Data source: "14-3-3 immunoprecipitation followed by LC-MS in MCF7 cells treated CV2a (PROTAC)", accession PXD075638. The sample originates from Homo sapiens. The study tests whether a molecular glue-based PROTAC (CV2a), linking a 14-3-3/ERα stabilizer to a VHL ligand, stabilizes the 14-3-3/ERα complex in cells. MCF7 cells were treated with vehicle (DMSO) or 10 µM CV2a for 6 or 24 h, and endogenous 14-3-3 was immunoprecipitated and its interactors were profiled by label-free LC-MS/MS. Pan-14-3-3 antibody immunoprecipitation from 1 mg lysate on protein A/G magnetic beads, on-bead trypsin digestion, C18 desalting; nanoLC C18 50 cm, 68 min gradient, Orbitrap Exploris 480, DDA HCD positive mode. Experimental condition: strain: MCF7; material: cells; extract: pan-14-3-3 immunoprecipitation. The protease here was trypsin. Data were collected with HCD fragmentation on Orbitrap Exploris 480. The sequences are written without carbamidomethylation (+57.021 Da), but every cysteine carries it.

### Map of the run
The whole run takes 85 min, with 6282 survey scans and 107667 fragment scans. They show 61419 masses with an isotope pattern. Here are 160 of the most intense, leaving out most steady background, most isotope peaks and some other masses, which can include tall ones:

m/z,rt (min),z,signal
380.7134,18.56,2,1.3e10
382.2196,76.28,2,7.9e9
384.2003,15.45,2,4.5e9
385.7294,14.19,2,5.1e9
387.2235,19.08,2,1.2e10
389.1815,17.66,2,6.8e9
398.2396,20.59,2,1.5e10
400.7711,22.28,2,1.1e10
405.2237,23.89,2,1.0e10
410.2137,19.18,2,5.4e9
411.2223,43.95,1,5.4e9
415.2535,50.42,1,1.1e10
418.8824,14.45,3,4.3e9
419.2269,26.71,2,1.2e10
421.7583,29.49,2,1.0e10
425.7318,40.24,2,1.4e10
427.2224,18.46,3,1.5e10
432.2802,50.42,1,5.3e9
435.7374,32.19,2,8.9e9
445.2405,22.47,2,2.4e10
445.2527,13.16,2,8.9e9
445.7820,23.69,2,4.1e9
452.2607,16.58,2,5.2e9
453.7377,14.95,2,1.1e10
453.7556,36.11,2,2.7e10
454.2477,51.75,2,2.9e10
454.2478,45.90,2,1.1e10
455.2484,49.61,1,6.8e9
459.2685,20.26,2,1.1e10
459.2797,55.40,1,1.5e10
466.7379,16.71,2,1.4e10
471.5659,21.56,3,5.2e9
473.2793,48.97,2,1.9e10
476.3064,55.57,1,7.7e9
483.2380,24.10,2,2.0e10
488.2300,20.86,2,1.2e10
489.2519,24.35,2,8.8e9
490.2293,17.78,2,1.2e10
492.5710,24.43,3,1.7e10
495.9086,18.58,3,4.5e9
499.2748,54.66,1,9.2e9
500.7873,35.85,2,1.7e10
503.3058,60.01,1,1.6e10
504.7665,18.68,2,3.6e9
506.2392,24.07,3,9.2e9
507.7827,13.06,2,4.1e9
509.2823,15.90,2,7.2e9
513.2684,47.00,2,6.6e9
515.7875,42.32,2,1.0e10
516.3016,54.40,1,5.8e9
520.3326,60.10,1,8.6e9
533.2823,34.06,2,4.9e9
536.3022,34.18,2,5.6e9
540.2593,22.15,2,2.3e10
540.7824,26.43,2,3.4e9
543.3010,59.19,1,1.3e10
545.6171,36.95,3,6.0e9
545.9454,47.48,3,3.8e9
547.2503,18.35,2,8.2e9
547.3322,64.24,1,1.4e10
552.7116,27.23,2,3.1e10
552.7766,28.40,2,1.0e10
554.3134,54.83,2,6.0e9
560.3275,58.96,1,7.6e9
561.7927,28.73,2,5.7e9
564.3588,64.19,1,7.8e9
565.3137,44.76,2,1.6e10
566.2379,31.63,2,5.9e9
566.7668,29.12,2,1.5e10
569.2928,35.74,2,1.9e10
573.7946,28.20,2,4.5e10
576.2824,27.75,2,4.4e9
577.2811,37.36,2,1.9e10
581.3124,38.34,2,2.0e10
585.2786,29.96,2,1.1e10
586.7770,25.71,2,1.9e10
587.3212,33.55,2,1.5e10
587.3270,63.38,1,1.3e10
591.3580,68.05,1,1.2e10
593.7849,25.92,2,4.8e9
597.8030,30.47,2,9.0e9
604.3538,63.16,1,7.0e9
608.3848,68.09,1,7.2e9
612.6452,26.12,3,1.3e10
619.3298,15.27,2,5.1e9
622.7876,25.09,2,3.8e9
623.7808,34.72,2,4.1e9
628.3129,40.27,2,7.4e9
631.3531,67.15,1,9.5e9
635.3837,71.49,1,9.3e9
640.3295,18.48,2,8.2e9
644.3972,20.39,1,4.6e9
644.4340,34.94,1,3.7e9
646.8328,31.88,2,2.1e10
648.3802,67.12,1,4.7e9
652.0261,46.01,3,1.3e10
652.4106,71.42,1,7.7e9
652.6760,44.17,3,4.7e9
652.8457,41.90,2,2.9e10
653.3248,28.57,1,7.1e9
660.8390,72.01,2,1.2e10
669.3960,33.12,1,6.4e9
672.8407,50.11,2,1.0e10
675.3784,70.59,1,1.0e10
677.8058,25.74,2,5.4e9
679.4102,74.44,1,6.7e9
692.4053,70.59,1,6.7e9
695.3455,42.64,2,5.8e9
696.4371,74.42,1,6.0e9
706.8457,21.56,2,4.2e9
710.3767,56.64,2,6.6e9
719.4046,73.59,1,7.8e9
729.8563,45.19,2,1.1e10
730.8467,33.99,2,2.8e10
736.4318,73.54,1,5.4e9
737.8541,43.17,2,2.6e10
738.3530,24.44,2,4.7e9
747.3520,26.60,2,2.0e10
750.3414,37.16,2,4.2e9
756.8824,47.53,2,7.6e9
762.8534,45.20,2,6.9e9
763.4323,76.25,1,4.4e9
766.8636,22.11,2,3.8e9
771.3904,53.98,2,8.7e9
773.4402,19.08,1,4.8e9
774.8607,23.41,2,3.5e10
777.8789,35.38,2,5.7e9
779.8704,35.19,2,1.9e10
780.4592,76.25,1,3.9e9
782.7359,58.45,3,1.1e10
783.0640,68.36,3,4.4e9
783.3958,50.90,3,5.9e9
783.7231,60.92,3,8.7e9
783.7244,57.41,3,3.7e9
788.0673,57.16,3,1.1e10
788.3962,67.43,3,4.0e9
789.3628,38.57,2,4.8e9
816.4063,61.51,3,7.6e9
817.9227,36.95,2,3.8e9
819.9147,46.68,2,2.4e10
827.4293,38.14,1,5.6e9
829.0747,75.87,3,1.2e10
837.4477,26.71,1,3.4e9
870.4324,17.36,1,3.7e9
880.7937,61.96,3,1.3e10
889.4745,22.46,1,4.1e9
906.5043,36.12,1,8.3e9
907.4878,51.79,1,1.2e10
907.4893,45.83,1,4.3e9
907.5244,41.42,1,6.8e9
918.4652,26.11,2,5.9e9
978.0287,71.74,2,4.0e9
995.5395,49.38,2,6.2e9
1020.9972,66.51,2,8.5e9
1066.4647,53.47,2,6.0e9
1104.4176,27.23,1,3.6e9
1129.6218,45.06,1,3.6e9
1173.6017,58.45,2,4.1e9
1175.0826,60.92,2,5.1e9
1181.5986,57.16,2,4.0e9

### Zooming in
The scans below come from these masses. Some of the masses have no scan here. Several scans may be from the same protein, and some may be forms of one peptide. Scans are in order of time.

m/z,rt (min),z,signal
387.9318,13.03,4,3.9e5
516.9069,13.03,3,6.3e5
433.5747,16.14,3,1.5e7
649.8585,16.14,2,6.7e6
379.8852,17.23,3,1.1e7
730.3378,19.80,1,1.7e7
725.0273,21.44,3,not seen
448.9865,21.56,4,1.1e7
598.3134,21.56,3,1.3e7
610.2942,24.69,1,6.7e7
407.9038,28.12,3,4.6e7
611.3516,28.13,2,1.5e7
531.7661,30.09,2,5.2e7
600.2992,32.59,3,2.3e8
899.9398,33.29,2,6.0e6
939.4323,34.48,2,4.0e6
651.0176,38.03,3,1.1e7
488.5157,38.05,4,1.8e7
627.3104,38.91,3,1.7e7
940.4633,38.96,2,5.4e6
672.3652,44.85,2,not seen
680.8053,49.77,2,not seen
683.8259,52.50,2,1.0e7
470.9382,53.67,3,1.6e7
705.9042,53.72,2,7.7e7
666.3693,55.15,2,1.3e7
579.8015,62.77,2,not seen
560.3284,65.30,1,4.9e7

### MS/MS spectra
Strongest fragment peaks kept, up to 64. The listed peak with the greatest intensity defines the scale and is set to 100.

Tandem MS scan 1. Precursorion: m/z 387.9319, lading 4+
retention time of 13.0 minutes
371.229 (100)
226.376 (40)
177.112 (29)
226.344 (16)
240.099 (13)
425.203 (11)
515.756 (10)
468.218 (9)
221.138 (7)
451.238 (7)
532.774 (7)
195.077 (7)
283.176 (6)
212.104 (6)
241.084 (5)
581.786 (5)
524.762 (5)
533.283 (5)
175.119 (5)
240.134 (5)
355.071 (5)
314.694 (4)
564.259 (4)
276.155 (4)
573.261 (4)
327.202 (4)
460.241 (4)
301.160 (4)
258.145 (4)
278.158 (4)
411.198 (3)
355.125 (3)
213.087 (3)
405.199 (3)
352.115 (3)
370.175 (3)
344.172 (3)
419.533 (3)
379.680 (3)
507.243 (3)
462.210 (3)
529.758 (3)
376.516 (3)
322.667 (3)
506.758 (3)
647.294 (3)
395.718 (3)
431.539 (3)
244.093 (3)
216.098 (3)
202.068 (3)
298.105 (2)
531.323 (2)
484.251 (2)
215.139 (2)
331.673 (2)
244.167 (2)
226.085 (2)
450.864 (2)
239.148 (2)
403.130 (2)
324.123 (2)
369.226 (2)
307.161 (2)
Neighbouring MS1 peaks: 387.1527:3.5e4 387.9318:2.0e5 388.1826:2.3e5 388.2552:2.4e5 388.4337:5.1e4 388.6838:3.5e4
Proposed sequence: EQENEEKEKEEK (99%)
Assignments: 240.099 b2-H2O; 515.756 y8-H2O(2+); 451.238 y7-H2O(2+); 241.084 b2-NH3; 581.786 y9(2+); 524.762 y8(2+); 533.283 y4; 276.155 y2; 573.261 y9-NH3(2+); 460.241 y7(2+); 258.145 y2-H2O; 405.199 y3; 322.667 y5-H2O(2+); 395.718 y6(2+); 331.673 y5(2+); 307.161 y7(3+)

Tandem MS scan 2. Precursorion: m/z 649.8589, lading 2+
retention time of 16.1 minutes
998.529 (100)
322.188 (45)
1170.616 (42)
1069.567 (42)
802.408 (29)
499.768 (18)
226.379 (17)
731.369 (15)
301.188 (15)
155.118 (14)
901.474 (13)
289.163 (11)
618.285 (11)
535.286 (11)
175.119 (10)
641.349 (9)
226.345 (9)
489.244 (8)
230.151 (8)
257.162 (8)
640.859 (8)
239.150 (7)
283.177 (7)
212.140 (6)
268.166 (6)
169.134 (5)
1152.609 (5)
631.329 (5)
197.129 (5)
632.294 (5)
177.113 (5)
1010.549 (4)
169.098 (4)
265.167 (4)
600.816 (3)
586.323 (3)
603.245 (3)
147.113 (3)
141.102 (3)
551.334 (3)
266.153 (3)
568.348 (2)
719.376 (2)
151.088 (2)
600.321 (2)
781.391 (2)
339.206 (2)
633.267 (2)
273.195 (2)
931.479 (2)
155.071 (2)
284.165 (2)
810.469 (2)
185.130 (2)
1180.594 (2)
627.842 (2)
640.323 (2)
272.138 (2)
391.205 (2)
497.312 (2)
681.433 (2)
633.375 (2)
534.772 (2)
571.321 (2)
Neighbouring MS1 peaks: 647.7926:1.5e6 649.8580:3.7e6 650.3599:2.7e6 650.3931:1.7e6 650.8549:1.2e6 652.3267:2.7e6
Proposed sequence: KTAPVALEAENR (99%)
Assignments: 998.529 y9; 1170.616 y11; 1069.567 y10; 802.408 y7; 499.768 y9(2+); 731.369 y6; 301.188 b3; 901.474 y8; 289.163 y2; 618.285 y5; 535.286 y10(2+); 175.119 y1; 641.349 precursor-NH3(2+); 489.244 y4; 230.151 b2; 640.859 precursor-H2O(2+); 283.177 b3-H2O; 212.140 b2-H2O; 268.166 internal APV; 169.134 internal PV-CO; 1152.609 y11-H2O; 197.129 internal PV; 1010.549 b10; 169.098 internal AP; 141.102 internal AP-CO; 568.348 b6; 339.206 internal APVA; 273.195 a3; 810.469 b8; 185.130 internal AL; 272.138 y2-NH3; 497.312 b5; 681.433 b7

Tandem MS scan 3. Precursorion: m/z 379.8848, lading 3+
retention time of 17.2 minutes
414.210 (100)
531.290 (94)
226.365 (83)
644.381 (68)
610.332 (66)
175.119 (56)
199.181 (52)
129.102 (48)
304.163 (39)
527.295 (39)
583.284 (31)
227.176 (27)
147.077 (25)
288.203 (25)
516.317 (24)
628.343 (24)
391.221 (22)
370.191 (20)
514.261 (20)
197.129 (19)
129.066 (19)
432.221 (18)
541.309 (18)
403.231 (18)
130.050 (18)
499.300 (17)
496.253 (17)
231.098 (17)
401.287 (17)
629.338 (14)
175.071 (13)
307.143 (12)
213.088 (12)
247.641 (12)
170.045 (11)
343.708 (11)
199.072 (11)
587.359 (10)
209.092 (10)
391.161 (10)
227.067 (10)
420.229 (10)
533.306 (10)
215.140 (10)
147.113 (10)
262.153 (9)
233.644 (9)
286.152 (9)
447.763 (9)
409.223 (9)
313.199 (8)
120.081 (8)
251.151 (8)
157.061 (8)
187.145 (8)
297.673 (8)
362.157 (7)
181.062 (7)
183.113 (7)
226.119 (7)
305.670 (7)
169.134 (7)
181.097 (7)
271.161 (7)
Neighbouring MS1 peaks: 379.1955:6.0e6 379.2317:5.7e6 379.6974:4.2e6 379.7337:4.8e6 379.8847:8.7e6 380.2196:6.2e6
Proposed sequence: DKIHGADIIR (99%)
Assignments: 644.381 y6; 175.119 y1; 288.203 y2; 516.317 y4; 391.221 y7(2+); 401.287 y3; 247.641 b4(2+); 587.359 y5; 447.763 y8(2+); 226.119 b2-H2O

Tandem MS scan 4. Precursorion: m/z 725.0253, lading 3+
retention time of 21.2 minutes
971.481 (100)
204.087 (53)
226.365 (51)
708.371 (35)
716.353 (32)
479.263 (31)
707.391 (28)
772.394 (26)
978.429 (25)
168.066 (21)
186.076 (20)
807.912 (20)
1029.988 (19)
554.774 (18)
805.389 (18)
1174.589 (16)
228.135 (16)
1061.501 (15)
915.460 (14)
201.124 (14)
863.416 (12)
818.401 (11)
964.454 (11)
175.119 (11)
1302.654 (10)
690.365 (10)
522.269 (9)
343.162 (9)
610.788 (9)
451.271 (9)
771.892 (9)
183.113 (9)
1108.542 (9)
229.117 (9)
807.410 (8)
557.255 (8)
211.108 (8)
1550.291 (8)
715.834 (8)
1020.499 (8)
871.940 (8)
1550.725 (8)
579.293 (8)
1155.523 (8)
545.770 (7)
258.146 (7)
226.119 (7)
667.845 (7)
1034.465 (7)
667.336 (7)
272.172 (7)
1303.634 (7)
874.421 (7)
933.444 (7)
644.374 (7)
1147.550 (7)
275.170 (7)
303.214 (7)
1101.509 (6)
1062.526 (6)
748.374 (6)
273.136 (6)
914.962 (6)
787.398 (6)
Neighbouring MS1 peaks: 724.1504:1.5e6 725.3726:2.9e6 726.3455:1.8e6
Proposed sequence: MIYKSTDLNKDDNQSFPR via the M+1 peak (90%)
Assignments: 978.429 y8; 964.454 y16(2+); 175.119 y1; 610.788 y10(2+); 715.834 y12-H2O(2+); 667.336 y11(2+); 272.172 y2; 874.421 y15-NH3(2+); 748.374 y6

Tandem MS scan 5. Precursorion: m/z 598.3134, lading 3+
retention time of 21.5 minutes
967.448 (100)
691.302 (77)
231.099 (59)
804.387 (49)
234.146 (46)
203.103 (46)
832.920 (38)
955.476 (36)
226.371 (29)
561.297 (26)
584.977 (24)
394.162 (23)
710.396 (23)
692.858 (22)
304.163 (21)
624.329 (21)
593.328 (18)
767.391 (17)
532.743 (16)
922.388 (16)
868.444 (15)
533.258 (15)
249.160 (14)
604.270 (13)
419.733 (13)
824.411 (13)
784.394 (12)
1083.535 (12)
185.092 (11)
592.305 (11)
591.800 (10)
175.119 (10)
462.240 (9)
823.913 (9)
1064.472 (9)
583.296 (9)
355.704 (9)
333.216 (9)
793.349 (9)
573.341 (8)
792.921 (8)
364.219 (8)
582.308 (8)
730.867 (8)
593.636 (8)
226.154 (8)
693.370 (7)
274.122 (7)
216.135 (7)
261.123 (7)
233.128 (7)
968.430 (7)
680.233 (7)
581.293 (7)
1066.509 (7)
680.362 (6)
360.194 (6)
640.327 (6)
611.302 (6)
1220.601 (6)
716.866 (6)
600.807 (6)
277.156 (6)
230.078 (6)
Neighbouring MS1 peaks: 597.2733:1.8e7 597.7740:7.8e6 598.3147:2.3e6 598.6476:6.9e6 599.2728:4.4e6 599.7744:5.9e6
Proposed sequence: KPSLFHQSTSSPYVSK (99%)
Assignments: 234.146 y2; 832.920 y15(2+); 955.476 y9; 710.396 b6; 593.328 y5; 767.391 y7; 868.444 y8; 419.733 b7(2+); 824.411 y15-NH3(2+); 784.394 y14(2+); 1083.535 y10; 592.305 precursor-H2O(3+); 591.800 b11-H2O(2+); 823.913 b15(2+); 355.704 b6(2+); 333.216 y3; 573.341 b5; 582.308 internal PSLFH; 730.867 b13(2+); 226.154 b2; 693.370 b6-NH3; 216.135 y2-H2O; 1066.509 y10-NH3; 680.362 y6; 360.194 internal PYV; 640.327 b12-H2O(2+); 1220.601 y11; 600.807 b11(2+)
Probably mixed in: TEYLSNADER, charge 2, m/z 599.27; its peaks: 175.119 y1; 231.099 b2; 304.163 y2; 394.162 b3; 604.270 y5; 691.302 y6; 804.387 y7; 967.448 y8

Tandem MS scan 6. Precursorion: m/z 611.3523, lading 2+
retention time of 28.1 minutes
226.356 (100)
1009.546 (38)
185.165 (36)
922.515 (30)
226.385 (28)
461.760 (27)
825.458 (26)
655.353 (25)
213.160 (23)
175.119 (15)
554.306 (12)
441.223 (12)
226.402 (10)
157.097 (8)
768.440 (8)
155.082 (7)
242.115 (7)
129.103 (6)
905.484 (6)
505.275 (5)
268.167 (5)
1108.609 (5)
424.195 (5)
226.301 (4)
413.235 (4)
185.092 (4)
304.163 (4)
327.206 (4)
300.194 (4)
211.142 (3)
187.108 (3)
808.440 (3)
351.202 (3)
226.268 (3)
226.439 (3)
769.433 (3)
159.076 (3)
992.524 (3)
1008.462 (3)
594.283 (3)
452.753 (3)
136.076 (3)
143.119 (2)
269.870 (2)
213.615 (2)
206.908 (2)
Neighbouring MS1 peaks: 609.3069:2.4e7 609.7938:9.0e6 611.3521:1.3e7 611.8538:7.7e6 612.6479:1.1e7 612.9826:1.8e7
Proposed sequence: IVSPGLTIHER (99%)
Assignments: 1009.546 y9; 185.165 a2; 922.515 y8; 461.760 y8(2+); 825.458 y7; 655.353 y5; 213.160 b2; 175.119 y1; 554.306 y4; 441.223 y3; 157.097 internal SP-CO; 768.440 y6; 155.082 internal PG; 242.115 internal SPG; 905.484 y8-NH3; 505.275 y9(2+); 268.167 internal PGL; 1108.609 y10; 424.195 y3-NH3; 413.235 y7(2+); 185.092 internal SP; 304.163 y2; 300.194 b3; 187.108 internal VS; 808.440 y7-NH3; 992.524 y9-NH3; 452.753 y8-H2O(2+)

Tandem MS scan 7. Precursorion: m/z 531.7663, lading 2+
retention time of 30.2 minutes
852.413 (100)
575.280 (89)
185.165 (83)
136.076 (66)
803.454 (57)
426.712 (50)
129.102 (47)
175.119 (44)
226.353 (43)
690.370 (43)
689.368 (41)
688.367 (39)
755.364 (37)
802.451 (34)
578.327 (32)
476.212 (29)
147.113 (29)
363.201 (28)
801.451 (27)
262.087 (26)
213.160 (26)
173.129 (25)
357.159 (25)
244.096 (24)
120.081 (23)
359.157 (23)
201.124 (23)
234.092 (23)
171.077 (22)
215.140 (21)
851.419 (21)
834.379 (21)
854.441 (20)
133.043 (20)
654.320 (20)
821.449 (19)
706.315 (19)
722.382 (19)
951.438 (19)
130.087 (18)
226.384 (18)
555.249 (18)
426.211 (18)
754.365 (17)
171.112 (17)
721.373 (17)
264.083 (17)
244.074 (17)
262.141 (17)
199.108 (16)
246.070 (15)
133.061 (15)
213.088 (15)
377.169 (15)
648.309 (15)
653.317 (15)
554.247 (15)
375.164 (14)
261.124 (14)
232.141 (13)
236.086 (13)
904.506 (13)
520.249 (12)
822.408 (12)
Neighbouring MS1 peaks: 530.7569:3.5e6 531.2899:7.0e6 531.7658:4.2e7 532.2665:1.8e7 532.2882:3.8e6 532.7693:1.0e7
Proposed sequence: CTILPDTSR (99%)
Assignments: 575.280 y5; 175.119 y1; 688.367 y6; 363.201 y3; 801.451 y7; 262.087 b2; 357.159 b3-H2O; 234.092 a2; 133.043 a1; 244.074 b2-H2O

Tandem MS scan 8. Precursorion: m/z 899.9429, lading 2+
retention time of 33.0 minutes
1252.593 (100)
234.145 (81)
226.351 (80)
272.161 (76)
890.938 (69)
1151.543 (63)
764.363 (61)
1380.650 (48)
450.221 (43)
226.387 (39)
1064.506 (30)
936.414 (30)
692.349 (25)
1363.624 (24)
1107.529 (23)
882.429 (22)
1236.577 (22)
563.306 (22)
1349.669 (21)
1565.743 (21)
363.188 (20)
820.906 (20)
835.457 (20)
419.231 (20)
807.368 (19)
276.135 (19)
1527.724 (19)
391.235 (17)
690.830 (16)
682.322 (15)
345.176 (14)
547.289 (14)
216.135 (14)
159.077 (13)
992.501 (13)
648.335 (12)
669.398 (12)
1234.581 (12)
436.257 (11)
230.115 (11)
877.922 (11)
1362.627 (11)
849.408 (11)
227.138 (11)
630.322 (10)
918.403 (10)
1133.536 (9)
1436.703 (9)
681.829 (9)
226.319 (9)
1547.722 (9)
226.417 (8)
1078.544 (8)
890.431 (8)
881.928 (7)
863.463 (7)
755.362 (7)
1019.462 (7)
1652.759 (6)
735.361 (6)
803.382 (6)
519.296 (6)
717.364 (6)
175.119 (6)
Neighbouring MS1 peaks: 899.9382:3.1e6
Proposed sequence: TGLFQTSKEDELSESK (99%)
Assignments: 1252.593 y11; 234.145 y2; 272.161 b3; 890.938 precursor-H2O(2+); 1151.543 y10; 764.363 y13(2+); 1380.650 y12; 450.221 y4; 1064.506 y9; 936.414 y8; 692.349 y6; 1363.624 y12-NH3; 1107.529 b10; 1236.577 b11; 563.306 y5; 1349.669 b12; 1565.743 b14; 363.188 y3; 820.906 y14(2+); 419.231 b4; 807.368 y7; 276.135 internal FQ; 1527.724 y13; 391.235 a4; 690.830 y12(2+); 682.322 y12-NH3(2+); 345.176 y3-H2O; 547.289 b5; 216.135 y2-H2O; 159.077 b2; 992.501 b9; 648.335 b6; 1234.581 y11-H2O; 230.115 internal QT; 1362.627 y12-H2O; 849.408 y15(2+); 630.322 b6-H2O; 918.403 y8-H2O; 1133.536 y10-H2O; 1436.703 b13; 681.829 y12-H2O(2+); 1547.722 b14-H2O; 863.463 b8; 755.362 y13-H2O(2+); 1652.759 b15; 735.361 b7; 519.296 a5; 717.364 b7-H2O

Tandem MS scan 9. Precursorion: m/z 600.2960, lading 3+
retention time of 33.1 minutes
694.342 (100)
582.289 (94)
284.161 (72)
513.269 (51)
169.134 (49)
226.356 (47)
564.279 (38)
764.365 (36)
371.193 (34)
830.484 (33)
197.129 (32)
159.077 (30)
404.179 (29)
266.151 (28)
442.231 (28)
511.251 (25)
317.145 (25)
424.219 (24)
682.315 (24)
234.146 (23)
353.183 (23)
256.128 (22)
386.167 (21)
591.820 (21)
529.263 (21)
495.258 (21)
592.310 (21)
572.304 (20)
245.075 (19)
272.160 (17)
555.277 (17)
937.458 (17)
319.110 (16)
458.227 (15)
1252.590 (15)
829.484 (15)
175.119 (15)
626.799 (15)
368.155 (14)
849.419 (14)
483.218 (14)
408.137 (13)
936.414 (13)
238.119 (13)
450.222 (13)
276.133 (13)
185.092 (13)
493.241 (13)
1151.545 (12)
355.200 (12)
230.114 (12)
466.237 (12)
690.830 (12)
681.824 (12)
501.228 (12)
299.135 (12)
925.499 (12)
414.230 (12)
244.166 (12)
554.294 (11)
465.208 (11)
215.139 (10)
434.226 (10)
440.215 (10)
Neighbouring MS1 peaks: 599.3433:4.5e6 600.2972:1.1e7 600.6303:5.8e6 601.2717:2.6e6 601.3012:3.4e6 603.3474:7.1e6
Same neutral mass as scan 8, at another charge and at about the same time. Recurring here: scan 8's y2, y4, y8, y10, y11, y12(2+), y13(2+) and y15(2+).
Proposed sequence: TGLFQTSKEDELSESK (99%)
Assignments: 764.365 y13(2+); 159.077 b2; 682.315 y12-NH3(2+); 234.146 y2; 272.160 b3; 1252.590 y11; 626.799 y11(2+); 849.419 y15(2+); 936.414 y8; 450.222 y4; 1151.545 y10; 690.830 y12(2+); 681.824 y12-H2O(2+); 244.166 a3

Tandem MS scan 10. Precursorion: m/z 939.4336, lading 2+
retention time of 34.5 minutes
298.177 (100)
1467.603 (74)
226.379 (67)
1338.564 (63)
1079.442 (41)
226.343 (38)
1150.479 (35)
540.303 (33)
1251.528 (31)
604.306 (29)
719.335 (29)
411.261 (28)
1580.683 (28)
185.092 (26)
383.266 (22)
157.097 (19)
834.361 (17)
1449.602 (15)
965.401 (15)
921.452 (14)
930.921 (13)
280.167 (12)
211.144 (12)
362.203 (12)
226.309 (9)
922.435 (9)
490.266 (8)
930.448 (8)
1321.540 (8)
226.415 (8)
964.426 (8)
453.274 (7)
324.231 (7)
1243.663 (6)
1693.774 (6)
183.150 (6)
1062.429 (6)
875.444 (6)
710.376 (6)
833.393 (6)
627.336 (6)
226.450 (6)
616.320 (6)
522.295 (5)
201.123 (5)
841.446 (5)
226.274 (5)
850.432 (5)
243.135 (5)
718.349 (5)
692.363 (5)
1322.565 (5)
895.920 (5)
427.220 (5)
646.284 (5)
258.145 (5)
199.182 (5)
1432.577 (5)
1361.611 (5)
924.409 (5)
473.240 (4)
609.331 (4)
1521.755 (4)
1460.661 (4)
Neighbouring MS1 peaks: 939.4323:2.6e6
Proposed sequence: SPLIESTANMDN[+0.9840]NQSQK (95%)
Assignments: 298.177 b3; 1467.603 y13; 1338.564 y12; 1079.442 y9; 1150.479 y10; 540.303 b5; 1251.528 y11; 604.306 y5; 719.335 y6; 411.261 b4; 1580.683 y14; 185.092 b2; 383.266 a4; 157.097 a2; 834.361 y7; 1449.602 y13-H2O; 965.401 y8; 930.921 precursor-NH3(2+); 280.167 b3-H2O; 211.144 internal PL; 362.203 y3; 490.266 y4; 1321.540 y12-NH3; 453.274 internal PLIE; 324.231 internal PLI; 1693.774 y15; 183.150 internal PL-CO; 710.376 b7-H2O; 627.336 b6; 522.295 b5-H2O; 243.135 internal IE; 895.920 y16(2+); 258.145 y2-NH3; 473.240 y4-NH3; 609.331 b6-H2O

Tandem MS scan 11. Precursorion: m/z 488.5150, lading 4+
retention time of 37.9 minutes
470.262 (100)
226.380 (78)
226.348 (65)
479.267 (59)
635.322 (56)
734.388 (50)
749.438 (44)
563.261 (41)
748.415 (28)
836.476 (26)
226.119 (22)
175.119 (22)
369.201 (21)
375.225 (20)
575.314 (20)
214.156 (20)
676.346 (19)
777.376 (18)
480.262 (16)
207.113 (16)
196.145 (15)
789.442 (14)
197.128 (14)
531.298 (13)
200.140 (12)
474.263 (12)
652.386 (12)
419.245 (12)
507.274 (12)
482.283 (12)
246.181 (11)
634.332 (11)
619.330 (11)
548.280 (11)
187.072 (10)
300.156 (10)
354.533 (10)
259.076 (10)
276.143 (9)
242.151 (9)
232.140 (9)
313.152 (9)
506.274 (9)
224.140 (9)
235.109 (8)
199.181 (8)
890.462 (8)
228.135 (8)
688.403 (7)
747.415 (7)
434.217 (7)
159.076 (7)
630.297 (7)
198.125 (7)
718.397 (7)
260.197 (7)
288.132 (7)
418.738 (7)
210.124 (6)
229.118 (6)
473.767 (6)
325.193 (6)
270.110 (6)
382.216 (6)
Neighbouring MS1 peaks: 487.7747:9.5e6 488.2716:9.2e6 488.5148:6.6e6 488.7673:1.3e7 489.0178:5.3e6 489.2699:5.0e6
Proposed sequence: FSAVKDELPQSPGLIHGR (99%)
Assignments: 749.438 y7; 836.476 y8; 175.119 y1; 369.201 y3; 375.225 y7(2+); 777.376 b7; 207.113 a2; 531.298 y10(2+); 474.263 y9-NH3(2+); 652.386 y6; 482.283 y4; 354.533 y10(3+); 232.140 y2; 313.152 internal PQS; 235.109 b2; 890.462 b8; 288.132 b3-H2O; 418.738 y8(2+); 473.767 y9-H2O(2+)

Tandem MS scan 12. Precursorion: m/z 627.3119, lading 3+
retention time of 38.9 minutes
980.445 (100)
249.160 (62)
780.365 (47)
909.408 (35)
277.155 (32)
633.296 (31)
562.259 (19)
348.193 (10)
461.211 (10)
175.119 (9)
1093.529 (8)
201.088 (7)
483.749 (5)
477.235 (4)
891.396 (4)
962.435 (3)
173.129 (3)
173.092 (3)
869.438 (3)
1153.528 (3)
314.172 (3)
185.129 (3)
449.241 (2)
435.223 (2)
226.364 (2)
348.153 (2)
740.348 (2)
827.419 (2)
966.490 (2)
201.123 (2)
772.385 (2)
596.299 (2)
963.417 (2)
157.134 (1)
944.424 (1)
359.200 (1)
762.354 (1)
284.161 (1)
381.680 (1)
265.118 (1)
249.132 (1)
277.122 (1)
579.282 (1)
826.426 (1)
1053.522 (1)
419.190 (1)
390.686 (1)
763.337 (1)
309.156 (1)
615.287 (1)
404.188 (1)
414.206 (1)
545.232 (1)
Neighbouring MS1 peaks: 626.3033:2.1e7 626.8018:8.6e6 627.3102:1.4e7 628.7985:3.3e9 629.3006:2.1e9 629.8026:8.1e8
Proposed sequence: ISTVPTQPDNPFSHPDK (90%)
Assignments: 173.129 a2; 1153.528 y10; 740.348 y13(2+); 201.123 b2; 284.161 b3-H2O; 1053.522 b10; 414.206 y7(2+)

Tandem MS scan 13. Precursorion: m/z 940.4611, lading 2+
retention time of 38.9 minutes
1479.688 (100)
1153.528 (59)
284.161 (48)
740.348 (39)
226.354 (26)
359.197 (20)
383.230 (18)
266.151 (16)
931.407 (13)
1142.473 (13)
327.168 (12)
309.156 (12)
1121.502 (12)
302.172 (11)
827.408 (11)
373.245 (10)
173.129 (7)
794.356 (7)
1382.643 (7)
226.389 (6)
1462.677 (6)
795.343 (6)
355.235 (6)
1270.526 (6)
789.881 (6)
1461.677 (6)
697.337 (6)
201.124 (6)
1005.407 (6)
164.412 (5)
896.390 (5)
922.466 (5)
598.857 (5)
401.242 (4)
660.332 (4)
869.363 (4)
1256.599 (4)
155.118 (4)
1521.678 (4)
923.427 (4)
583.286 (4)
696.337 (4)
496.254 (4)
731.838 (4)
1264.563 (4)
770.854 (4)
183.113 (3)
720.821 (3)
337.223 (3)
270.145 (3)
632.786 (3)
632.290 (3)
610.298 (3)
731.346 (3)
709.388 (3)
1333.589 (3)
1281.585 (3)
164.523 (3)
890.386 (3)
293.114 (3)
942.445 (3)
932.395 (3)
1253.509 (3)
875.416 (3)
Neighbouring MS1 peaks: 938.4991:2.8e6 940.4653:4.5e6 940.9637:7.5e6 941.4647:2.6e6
Same neutral mass as scan 12, in a different charge state and at about the same time. Shared peaks include that scan's b2, y10 and y13(2+).
Proposed sequence: ISTVPTQPDNPFSHPDK (99%)
Assignments: 1479.688 y13; 1153.528 y10; 284.161 b3-H2O; 740.348 y13(2+); 359.197 y3; 383.230 b4-H2O; 327.168 internal PTQ; 309.156 internal PTQ-H2O; 302.172 b3; 827.408 y7; 373.245 a4; 173.129 a2; 1382.643 y12; 1462.677 y13-NH3; 789.881 y14(2+); 1461.677 y13-H2O; 201.124 b2; 922.466 b9-NH3; 401.242 b4; 923.427 y8-H2O; 583.286 y5; 496.254 y4; 731.838 y13-NH3(2+); 1264.563 y11-NH3; 183.113 b2-H2O; 632.786 y11-NH3(2+); 632.290 y11-H2O(2+); 731.346 y13-H2O(2+); 709.388 b7-H2O; 1281.585 y11; 875.416 y16-NH3(2+)

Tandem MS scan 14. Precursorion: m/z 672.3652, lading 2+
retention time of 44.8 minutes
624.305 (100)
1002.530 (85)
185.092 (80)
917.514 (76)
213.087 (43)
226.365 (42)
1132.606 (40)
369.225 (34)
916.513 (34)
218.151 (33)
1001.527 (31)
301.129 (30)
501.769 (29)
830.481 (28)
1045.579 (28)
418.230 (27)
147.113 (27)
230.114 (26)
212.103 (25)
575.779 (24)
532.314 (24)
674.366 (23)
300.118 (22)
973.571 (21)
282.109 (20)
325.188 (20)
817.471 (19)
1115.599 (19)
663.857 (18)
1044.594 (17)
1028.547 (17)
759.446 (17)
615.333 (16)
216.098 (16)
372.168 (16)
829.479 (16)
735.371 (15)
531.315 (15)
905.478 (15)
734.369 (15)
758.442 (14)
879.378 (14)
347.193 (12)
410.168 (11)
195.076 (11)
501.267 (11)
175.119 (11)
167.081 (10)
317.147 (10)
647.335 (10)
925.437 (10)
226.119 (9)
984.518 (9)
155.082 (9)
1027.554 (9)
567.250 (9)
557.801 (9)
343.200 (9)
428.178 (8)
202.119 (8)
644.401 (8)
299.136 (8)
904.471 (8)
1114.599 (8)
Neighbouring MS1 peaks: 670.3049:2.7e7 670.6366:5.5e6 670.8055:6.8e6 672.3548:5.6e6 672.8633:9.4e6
Proposed sequence: QTLPGLSN[+0.9840]GSQIK (98%)
Assignments: 213.087 b2-NH3; 1001.527 y10; 147.113 y1; 230.114 b2; 212.103 b2-H2O; 532.314 y5; 325.188 b3-H2O; 663.857 precursor-NH3(2+); 734.369 y7; 501.267 y10(2+); 647.335 y6; 557.801 y11(2+); 343.200 b3; 202.119 a2; 904.471 y9; 1114.599 y11

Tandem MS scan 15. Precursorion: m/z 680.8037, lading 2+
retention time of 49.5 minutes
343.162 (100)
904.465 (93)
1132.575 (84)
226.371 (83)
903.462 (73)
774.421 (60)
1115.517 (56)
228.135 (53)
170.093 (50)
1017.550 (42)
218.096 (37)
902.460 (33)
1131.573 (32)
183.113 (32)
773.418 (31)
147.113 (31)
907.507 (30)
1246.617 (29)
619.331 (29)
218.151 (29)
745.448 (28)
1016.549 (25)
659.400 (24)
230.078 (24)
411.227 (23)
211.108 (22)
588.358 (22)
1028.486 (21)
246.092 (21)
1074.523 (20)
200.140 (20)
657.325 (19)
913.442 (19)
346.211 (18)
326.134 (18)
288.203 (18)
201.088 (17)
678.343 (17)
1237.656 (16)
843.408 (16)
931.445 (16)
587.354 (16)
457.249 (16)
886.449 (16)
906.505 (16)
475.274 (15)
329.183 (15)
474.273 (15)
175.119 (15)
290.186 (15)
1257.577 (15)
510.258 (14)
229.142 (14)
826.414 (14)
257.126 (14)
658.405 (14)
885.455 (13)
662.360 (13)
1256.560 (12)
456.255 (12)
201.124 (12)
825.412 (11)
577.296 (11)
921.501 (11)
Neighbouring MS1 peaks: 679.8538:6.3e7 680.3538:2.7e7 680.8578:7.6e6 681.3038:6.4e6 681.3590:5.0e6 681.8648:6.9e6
Proposed sequence: NMSGQWFYEAK (99%)
Assignments: 1115.517 y9; 218.096 a2; 147.113 y1; 218.151 y2; 1028.486 y8; 246.092 b2; 200.140 y2-H2O; 657.325 y5; 843.408 y6; 329.183 y3-H2O; 510.258 y4; 201.124 y2-NH3
Probably mixed in: LNDLEDALQQAK, charge 2, m/z 679.35; its peaks: 228.135 b2; 343.162 b3; 346.211 y3; 587.354 y5; 773.418 y7; 902.460 y8

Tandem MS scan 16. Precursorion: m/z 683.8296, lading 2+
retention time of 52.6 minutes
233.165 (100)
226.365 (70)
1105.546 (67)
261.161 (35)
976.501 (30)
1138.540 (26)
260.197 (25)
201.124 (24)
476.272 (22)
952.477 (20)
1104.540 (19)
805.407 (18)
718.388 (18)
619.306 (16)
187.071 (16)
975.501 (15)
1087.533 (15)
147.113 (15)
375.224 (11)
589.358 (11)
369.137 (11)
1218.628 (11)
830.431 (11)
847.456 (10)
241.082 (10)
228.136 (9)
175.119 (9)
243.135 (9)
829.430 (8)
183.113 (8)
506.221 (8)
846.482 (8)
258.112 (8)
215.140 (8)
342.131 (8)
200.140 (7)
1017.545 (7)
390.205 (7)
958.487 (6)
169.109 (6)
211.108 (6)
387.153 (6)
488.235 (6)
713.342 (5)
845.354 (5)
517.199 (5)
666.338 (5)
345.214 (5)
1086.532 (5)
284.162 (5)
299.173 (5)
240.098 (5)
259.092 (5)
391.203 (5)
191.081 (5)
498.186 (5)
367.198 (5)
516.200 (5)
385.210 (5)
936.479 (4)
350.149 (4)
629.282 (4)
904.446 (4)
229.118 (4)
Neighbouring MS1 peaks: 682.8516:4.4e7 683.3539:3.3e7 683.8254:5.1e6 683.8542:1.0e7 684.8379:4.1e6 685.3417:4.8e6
Proposed sequence: EVGEFSVLESDR (99%)
Assignments: 1138.540 y10; 201.124 a2; 952.477 y8; 805.407 y7; 619.306 y5; 175.119 y1; 506.221 y4; 211.108 b2-H2O; 229.118 b2

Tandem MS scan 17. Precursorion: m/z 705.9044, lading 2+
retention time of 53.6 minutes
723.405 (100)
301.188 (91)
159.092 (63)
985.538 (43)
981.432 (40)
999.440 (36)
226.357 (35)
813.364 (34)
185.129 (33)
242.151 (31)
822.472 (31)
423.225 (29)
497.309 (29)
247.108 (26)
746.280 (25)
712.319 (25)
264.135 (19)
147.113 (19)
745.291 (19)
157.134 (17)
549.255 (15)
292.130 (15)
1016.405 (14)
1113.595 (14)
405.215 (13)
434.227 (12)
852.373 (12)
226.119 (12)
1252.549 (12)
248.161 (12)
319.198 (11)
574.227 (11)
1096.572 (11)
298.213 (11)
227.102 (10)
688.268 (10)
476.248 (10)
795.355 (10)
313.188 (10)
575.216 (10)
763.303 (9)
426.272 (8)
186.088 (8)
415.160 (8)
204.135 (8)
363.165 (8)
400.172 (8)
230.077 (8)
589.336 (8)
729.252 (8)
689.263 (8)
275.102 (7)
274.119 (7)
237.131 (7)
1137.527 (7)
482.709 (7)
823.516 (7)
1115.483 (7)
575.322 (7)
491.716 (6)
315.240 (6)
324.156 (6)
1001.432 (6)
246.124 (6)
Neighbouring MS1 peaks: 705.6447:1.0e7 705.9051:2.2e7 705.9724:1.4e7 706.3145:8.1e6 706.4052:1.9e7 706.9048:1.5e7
Proposed sequence: LALQYVPEPVPGK (99%)
Assignments: 723.405 y7; 301.188 y3; 985.538 y9; 185.129 b2; 822.472 y8; 423.225 internal VPEP; 497.309 y5; 147.113 y1; 157.134 a2; 1113.595 y10; 405.215 internal LQY; 1096.572 y10-NH3; 298.213 b3; 476.248 internal ALQY; 313.188 internal ALQ; 426.272 b4; 204.135 y2; 589.336 b5; 324.156 internal PEP

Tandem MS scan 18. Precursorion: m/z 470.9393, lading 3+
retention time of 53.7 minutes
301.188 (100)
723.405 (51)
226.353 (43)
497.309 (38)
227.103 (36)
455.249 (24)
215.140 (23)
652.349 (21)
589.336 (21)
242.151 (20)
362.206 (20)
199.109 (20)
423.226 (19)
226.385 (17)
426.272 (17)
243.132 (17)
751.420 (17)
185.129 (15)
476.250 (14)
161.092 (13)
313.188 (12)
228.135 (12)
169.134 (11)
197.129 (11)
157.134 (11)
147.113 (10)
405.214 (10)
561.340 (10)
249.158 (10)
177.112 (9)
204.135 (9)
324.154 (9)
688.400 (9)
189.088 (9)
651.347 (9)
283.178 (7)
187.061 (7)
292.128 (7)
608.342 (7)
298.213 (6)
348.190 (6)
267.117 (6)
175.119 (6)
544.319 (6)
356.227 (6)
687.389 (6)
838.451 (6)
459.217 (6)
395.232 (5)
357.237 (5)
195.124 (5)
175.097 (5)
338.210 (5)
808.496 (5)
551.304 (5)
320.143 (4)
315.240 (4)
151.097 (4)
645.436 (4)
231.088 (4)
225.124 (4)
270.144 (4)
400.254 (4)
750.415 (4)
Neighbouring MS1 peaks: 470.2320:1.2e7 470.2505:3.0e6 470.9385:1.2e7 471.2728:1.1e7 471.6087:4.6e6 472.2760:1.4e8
Same neutral mass as scan 17, at another charge and at about the same time. Recurring here: scan 17's b3, b4, b5, y1, y2, y3, y5 and y7.
Proposed sequence: LALQYVPEPVPGK (99%)
Assignments: 301.188 y3; 723.405 y7; 497.309 y5; 589.336 b5; 362.206 y7(2+); 423.226 internal VPEP; 426.272 b4; 185.129 b2; 476.250 internal ALQY; 313.188 internal ALQ; 157.134 a2; 147.113 y1; 405.214 internal LQY; 561.340 a5; 249.158 y5(2+); 204.135 y2; 324.154 internal PEP; 688.400 b6; 283.178 y3-H2O; 608.342 y6-H2O; 298.213 b3; 151.097 y3(2+); 400.254 y4

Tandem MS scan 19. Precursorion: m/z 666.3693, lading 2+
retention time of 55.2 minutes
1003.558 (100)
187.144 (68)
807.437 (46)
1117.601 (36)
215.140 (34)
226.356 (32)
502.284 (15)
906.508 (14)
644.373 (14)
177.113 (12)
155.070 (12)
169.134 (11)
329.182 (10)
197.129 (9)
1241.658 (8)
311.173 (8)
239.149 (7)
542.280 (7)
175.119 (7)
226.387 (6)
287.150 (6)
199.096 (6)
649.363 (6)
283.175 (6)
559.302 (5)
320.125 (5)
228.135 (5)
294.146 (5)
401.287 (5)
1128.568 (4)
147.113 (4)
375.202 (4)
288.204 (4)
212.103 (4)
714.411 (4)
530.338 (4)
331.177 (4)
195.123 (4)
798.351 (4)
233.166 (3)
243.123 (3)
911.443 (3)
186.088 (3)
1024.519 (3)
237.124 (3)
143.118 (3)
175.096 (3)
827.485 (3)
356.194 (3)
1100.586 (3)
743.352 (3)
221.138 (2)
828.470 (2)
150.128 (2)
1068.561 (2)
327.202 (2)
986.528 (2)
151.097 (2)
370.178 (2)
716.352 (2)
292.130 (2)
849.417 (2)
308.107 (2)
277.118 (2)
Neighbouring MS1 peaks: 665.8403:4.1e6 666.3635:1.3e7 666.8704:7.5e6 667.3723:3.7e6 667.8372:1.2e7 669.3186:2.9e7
Proposed sequence: TLNPVYNEILR (99%)
Assignments: 1003.558 y8; 187.144 a2; 807.437 y6; 1117.601 y9; 215.140 b2; 502.284 y8(2+); 906.508 y7; 644.373 y5; 329.182 b3; 197.129 b2-H2O; 311.173 b3-H2O; 175.119 y1; 559.302 y9(2+); 228.135 internal LN; 401.287 y3; 288.204 y2; 212.103 internal NP; 1100.586 y9-NH3; 986.528 y8-NH3

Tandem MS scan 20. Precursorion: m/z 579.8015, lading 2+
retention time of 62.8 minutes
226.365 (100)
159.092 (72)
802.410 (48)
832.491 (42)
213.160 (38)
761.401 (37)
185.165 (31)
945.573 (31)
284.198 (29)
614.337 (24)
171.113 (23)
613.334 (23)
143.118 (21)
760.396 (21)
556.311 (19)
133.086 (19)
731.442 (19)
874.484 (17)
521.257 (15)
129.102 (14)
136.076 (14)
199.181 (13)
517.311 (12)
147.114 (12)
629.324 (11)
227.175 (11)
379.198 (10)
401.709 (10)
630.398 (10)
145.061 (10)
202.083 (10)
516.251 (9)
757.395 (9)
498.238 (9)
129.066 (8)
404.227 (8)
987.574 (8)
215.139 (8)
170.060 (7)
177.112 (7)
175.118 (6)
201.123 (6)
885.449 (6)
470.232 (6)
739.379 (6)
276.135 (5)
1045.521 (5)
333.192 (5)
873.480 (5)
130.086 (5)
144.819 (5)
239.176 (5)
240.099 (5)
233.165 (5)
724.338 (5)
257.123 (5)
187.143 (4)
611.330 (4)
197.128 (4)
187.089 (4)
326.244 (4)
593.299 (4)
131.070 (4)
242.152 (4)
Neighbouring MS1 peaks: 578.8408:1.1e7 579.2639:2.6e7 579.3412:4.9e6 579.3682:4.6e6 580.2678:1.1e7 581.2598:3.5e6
Proposed sequence: LGWPVDSAWK (99%)
Assignments: 159.092 imm W; 802.410 y7; 171.113 b2; 143.118 a2; 129.102 y1-H2O; 147.114 y1; 401.709 y7(2+); 498.238 internal WPVD; 404.227 y3; 1045.521 y9; 333.192 y2; 130.086 y1-NH3
Probably mixed in: GILLFGPPGTGK, charge 2, m/z 578.84; its peaks: 284.198 b3; 556.311 y6; 613.334 y7; 760.396 y8; 873.480 y9

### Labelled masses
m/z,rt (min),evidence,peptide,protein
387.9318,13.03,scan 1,EQENEEKEKEEK,PPP1R12A
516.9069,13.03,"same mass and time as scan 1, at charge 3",EQENEEKEKEEK,PPP1R12A
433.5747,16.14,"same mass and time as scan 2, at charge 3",KTAPVALEAENR,SYTL2
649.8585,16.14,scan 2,KTAPVALEAENR,SYTL2
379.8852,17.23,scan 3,DKIHGADIIR,SYTL2
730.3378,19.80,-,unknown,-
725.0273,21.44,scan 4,MIYKSTDLNKDDNQSFPR via the M+1 peak,SYTL2
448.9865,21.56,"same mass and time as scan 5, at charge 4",KPSLFHQSTSSPYVSK,SYTL2
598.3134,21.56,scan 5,KPSLFHQSTSSPYVSK,SYTL2
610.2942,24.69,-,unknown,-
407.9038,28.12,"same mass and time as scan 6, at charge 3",IVSPGLTIHER,SYTL2
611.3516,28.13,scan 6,IVSPGLTIHER,SYTL2
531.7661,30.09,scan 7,CTILPDTSR,SYTL2
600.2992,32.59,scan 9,TGLFQTSKEDELSESK,SYTL2
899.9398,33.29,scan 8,TGLFQTSKEDELSESK,SYTL2
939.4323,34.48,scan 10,SPLIESTANMDN[+0.9840]NQSQK,PPP1R12A
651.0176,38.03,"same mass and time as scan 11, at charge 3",FSAVKDELPQSPGLIHGR,SYTL2
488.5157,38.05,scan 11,FSAVKDELPQSPGLIHGR,SYTL2
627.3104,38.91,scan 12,ISTVPTQPDNPFSHPDK,a variant or close relative of SYTL2
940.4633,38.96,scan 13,ISTVPTQPDNPFSHPDK,a variant or close relative of SYTL2
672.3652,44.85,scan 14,QTLPGLSN[+0.9840]GSQIK,SYTL2
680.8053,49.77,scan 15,NMSGQWFYEAK,SYTL2
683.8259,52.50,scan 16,EVGEFSVLESDR,SYTL2
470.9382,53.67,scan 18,LALQYVPEPVPGK,SYTL2
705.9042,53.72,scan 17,LALQYVPEPVPGK,SYTL2
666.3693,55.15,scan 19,TLNPVYNEILR,SYTL2
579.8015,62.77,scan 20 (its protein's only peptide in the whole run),LGWPVDSAWK,FAM83E (rests on one peptide)
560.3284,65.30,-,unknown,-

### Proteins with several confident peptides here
- Scans 1 and 10: 2 peptides of Protein phosphatase 1 regulatory subunit 12A (PPP1R12A, O14974). These scans cover residues 299-315 and 721-732 of its 1030 residues.
- Scans 2, 3, 4, 5, 6, 7, 8, 9, 11, 12, 13, 14, 15, 16, 17, 18 and 19: 14 peptides of Synaptotagmin-like protein 2 (SYTL2, Q9HCH5) or of its close relatives.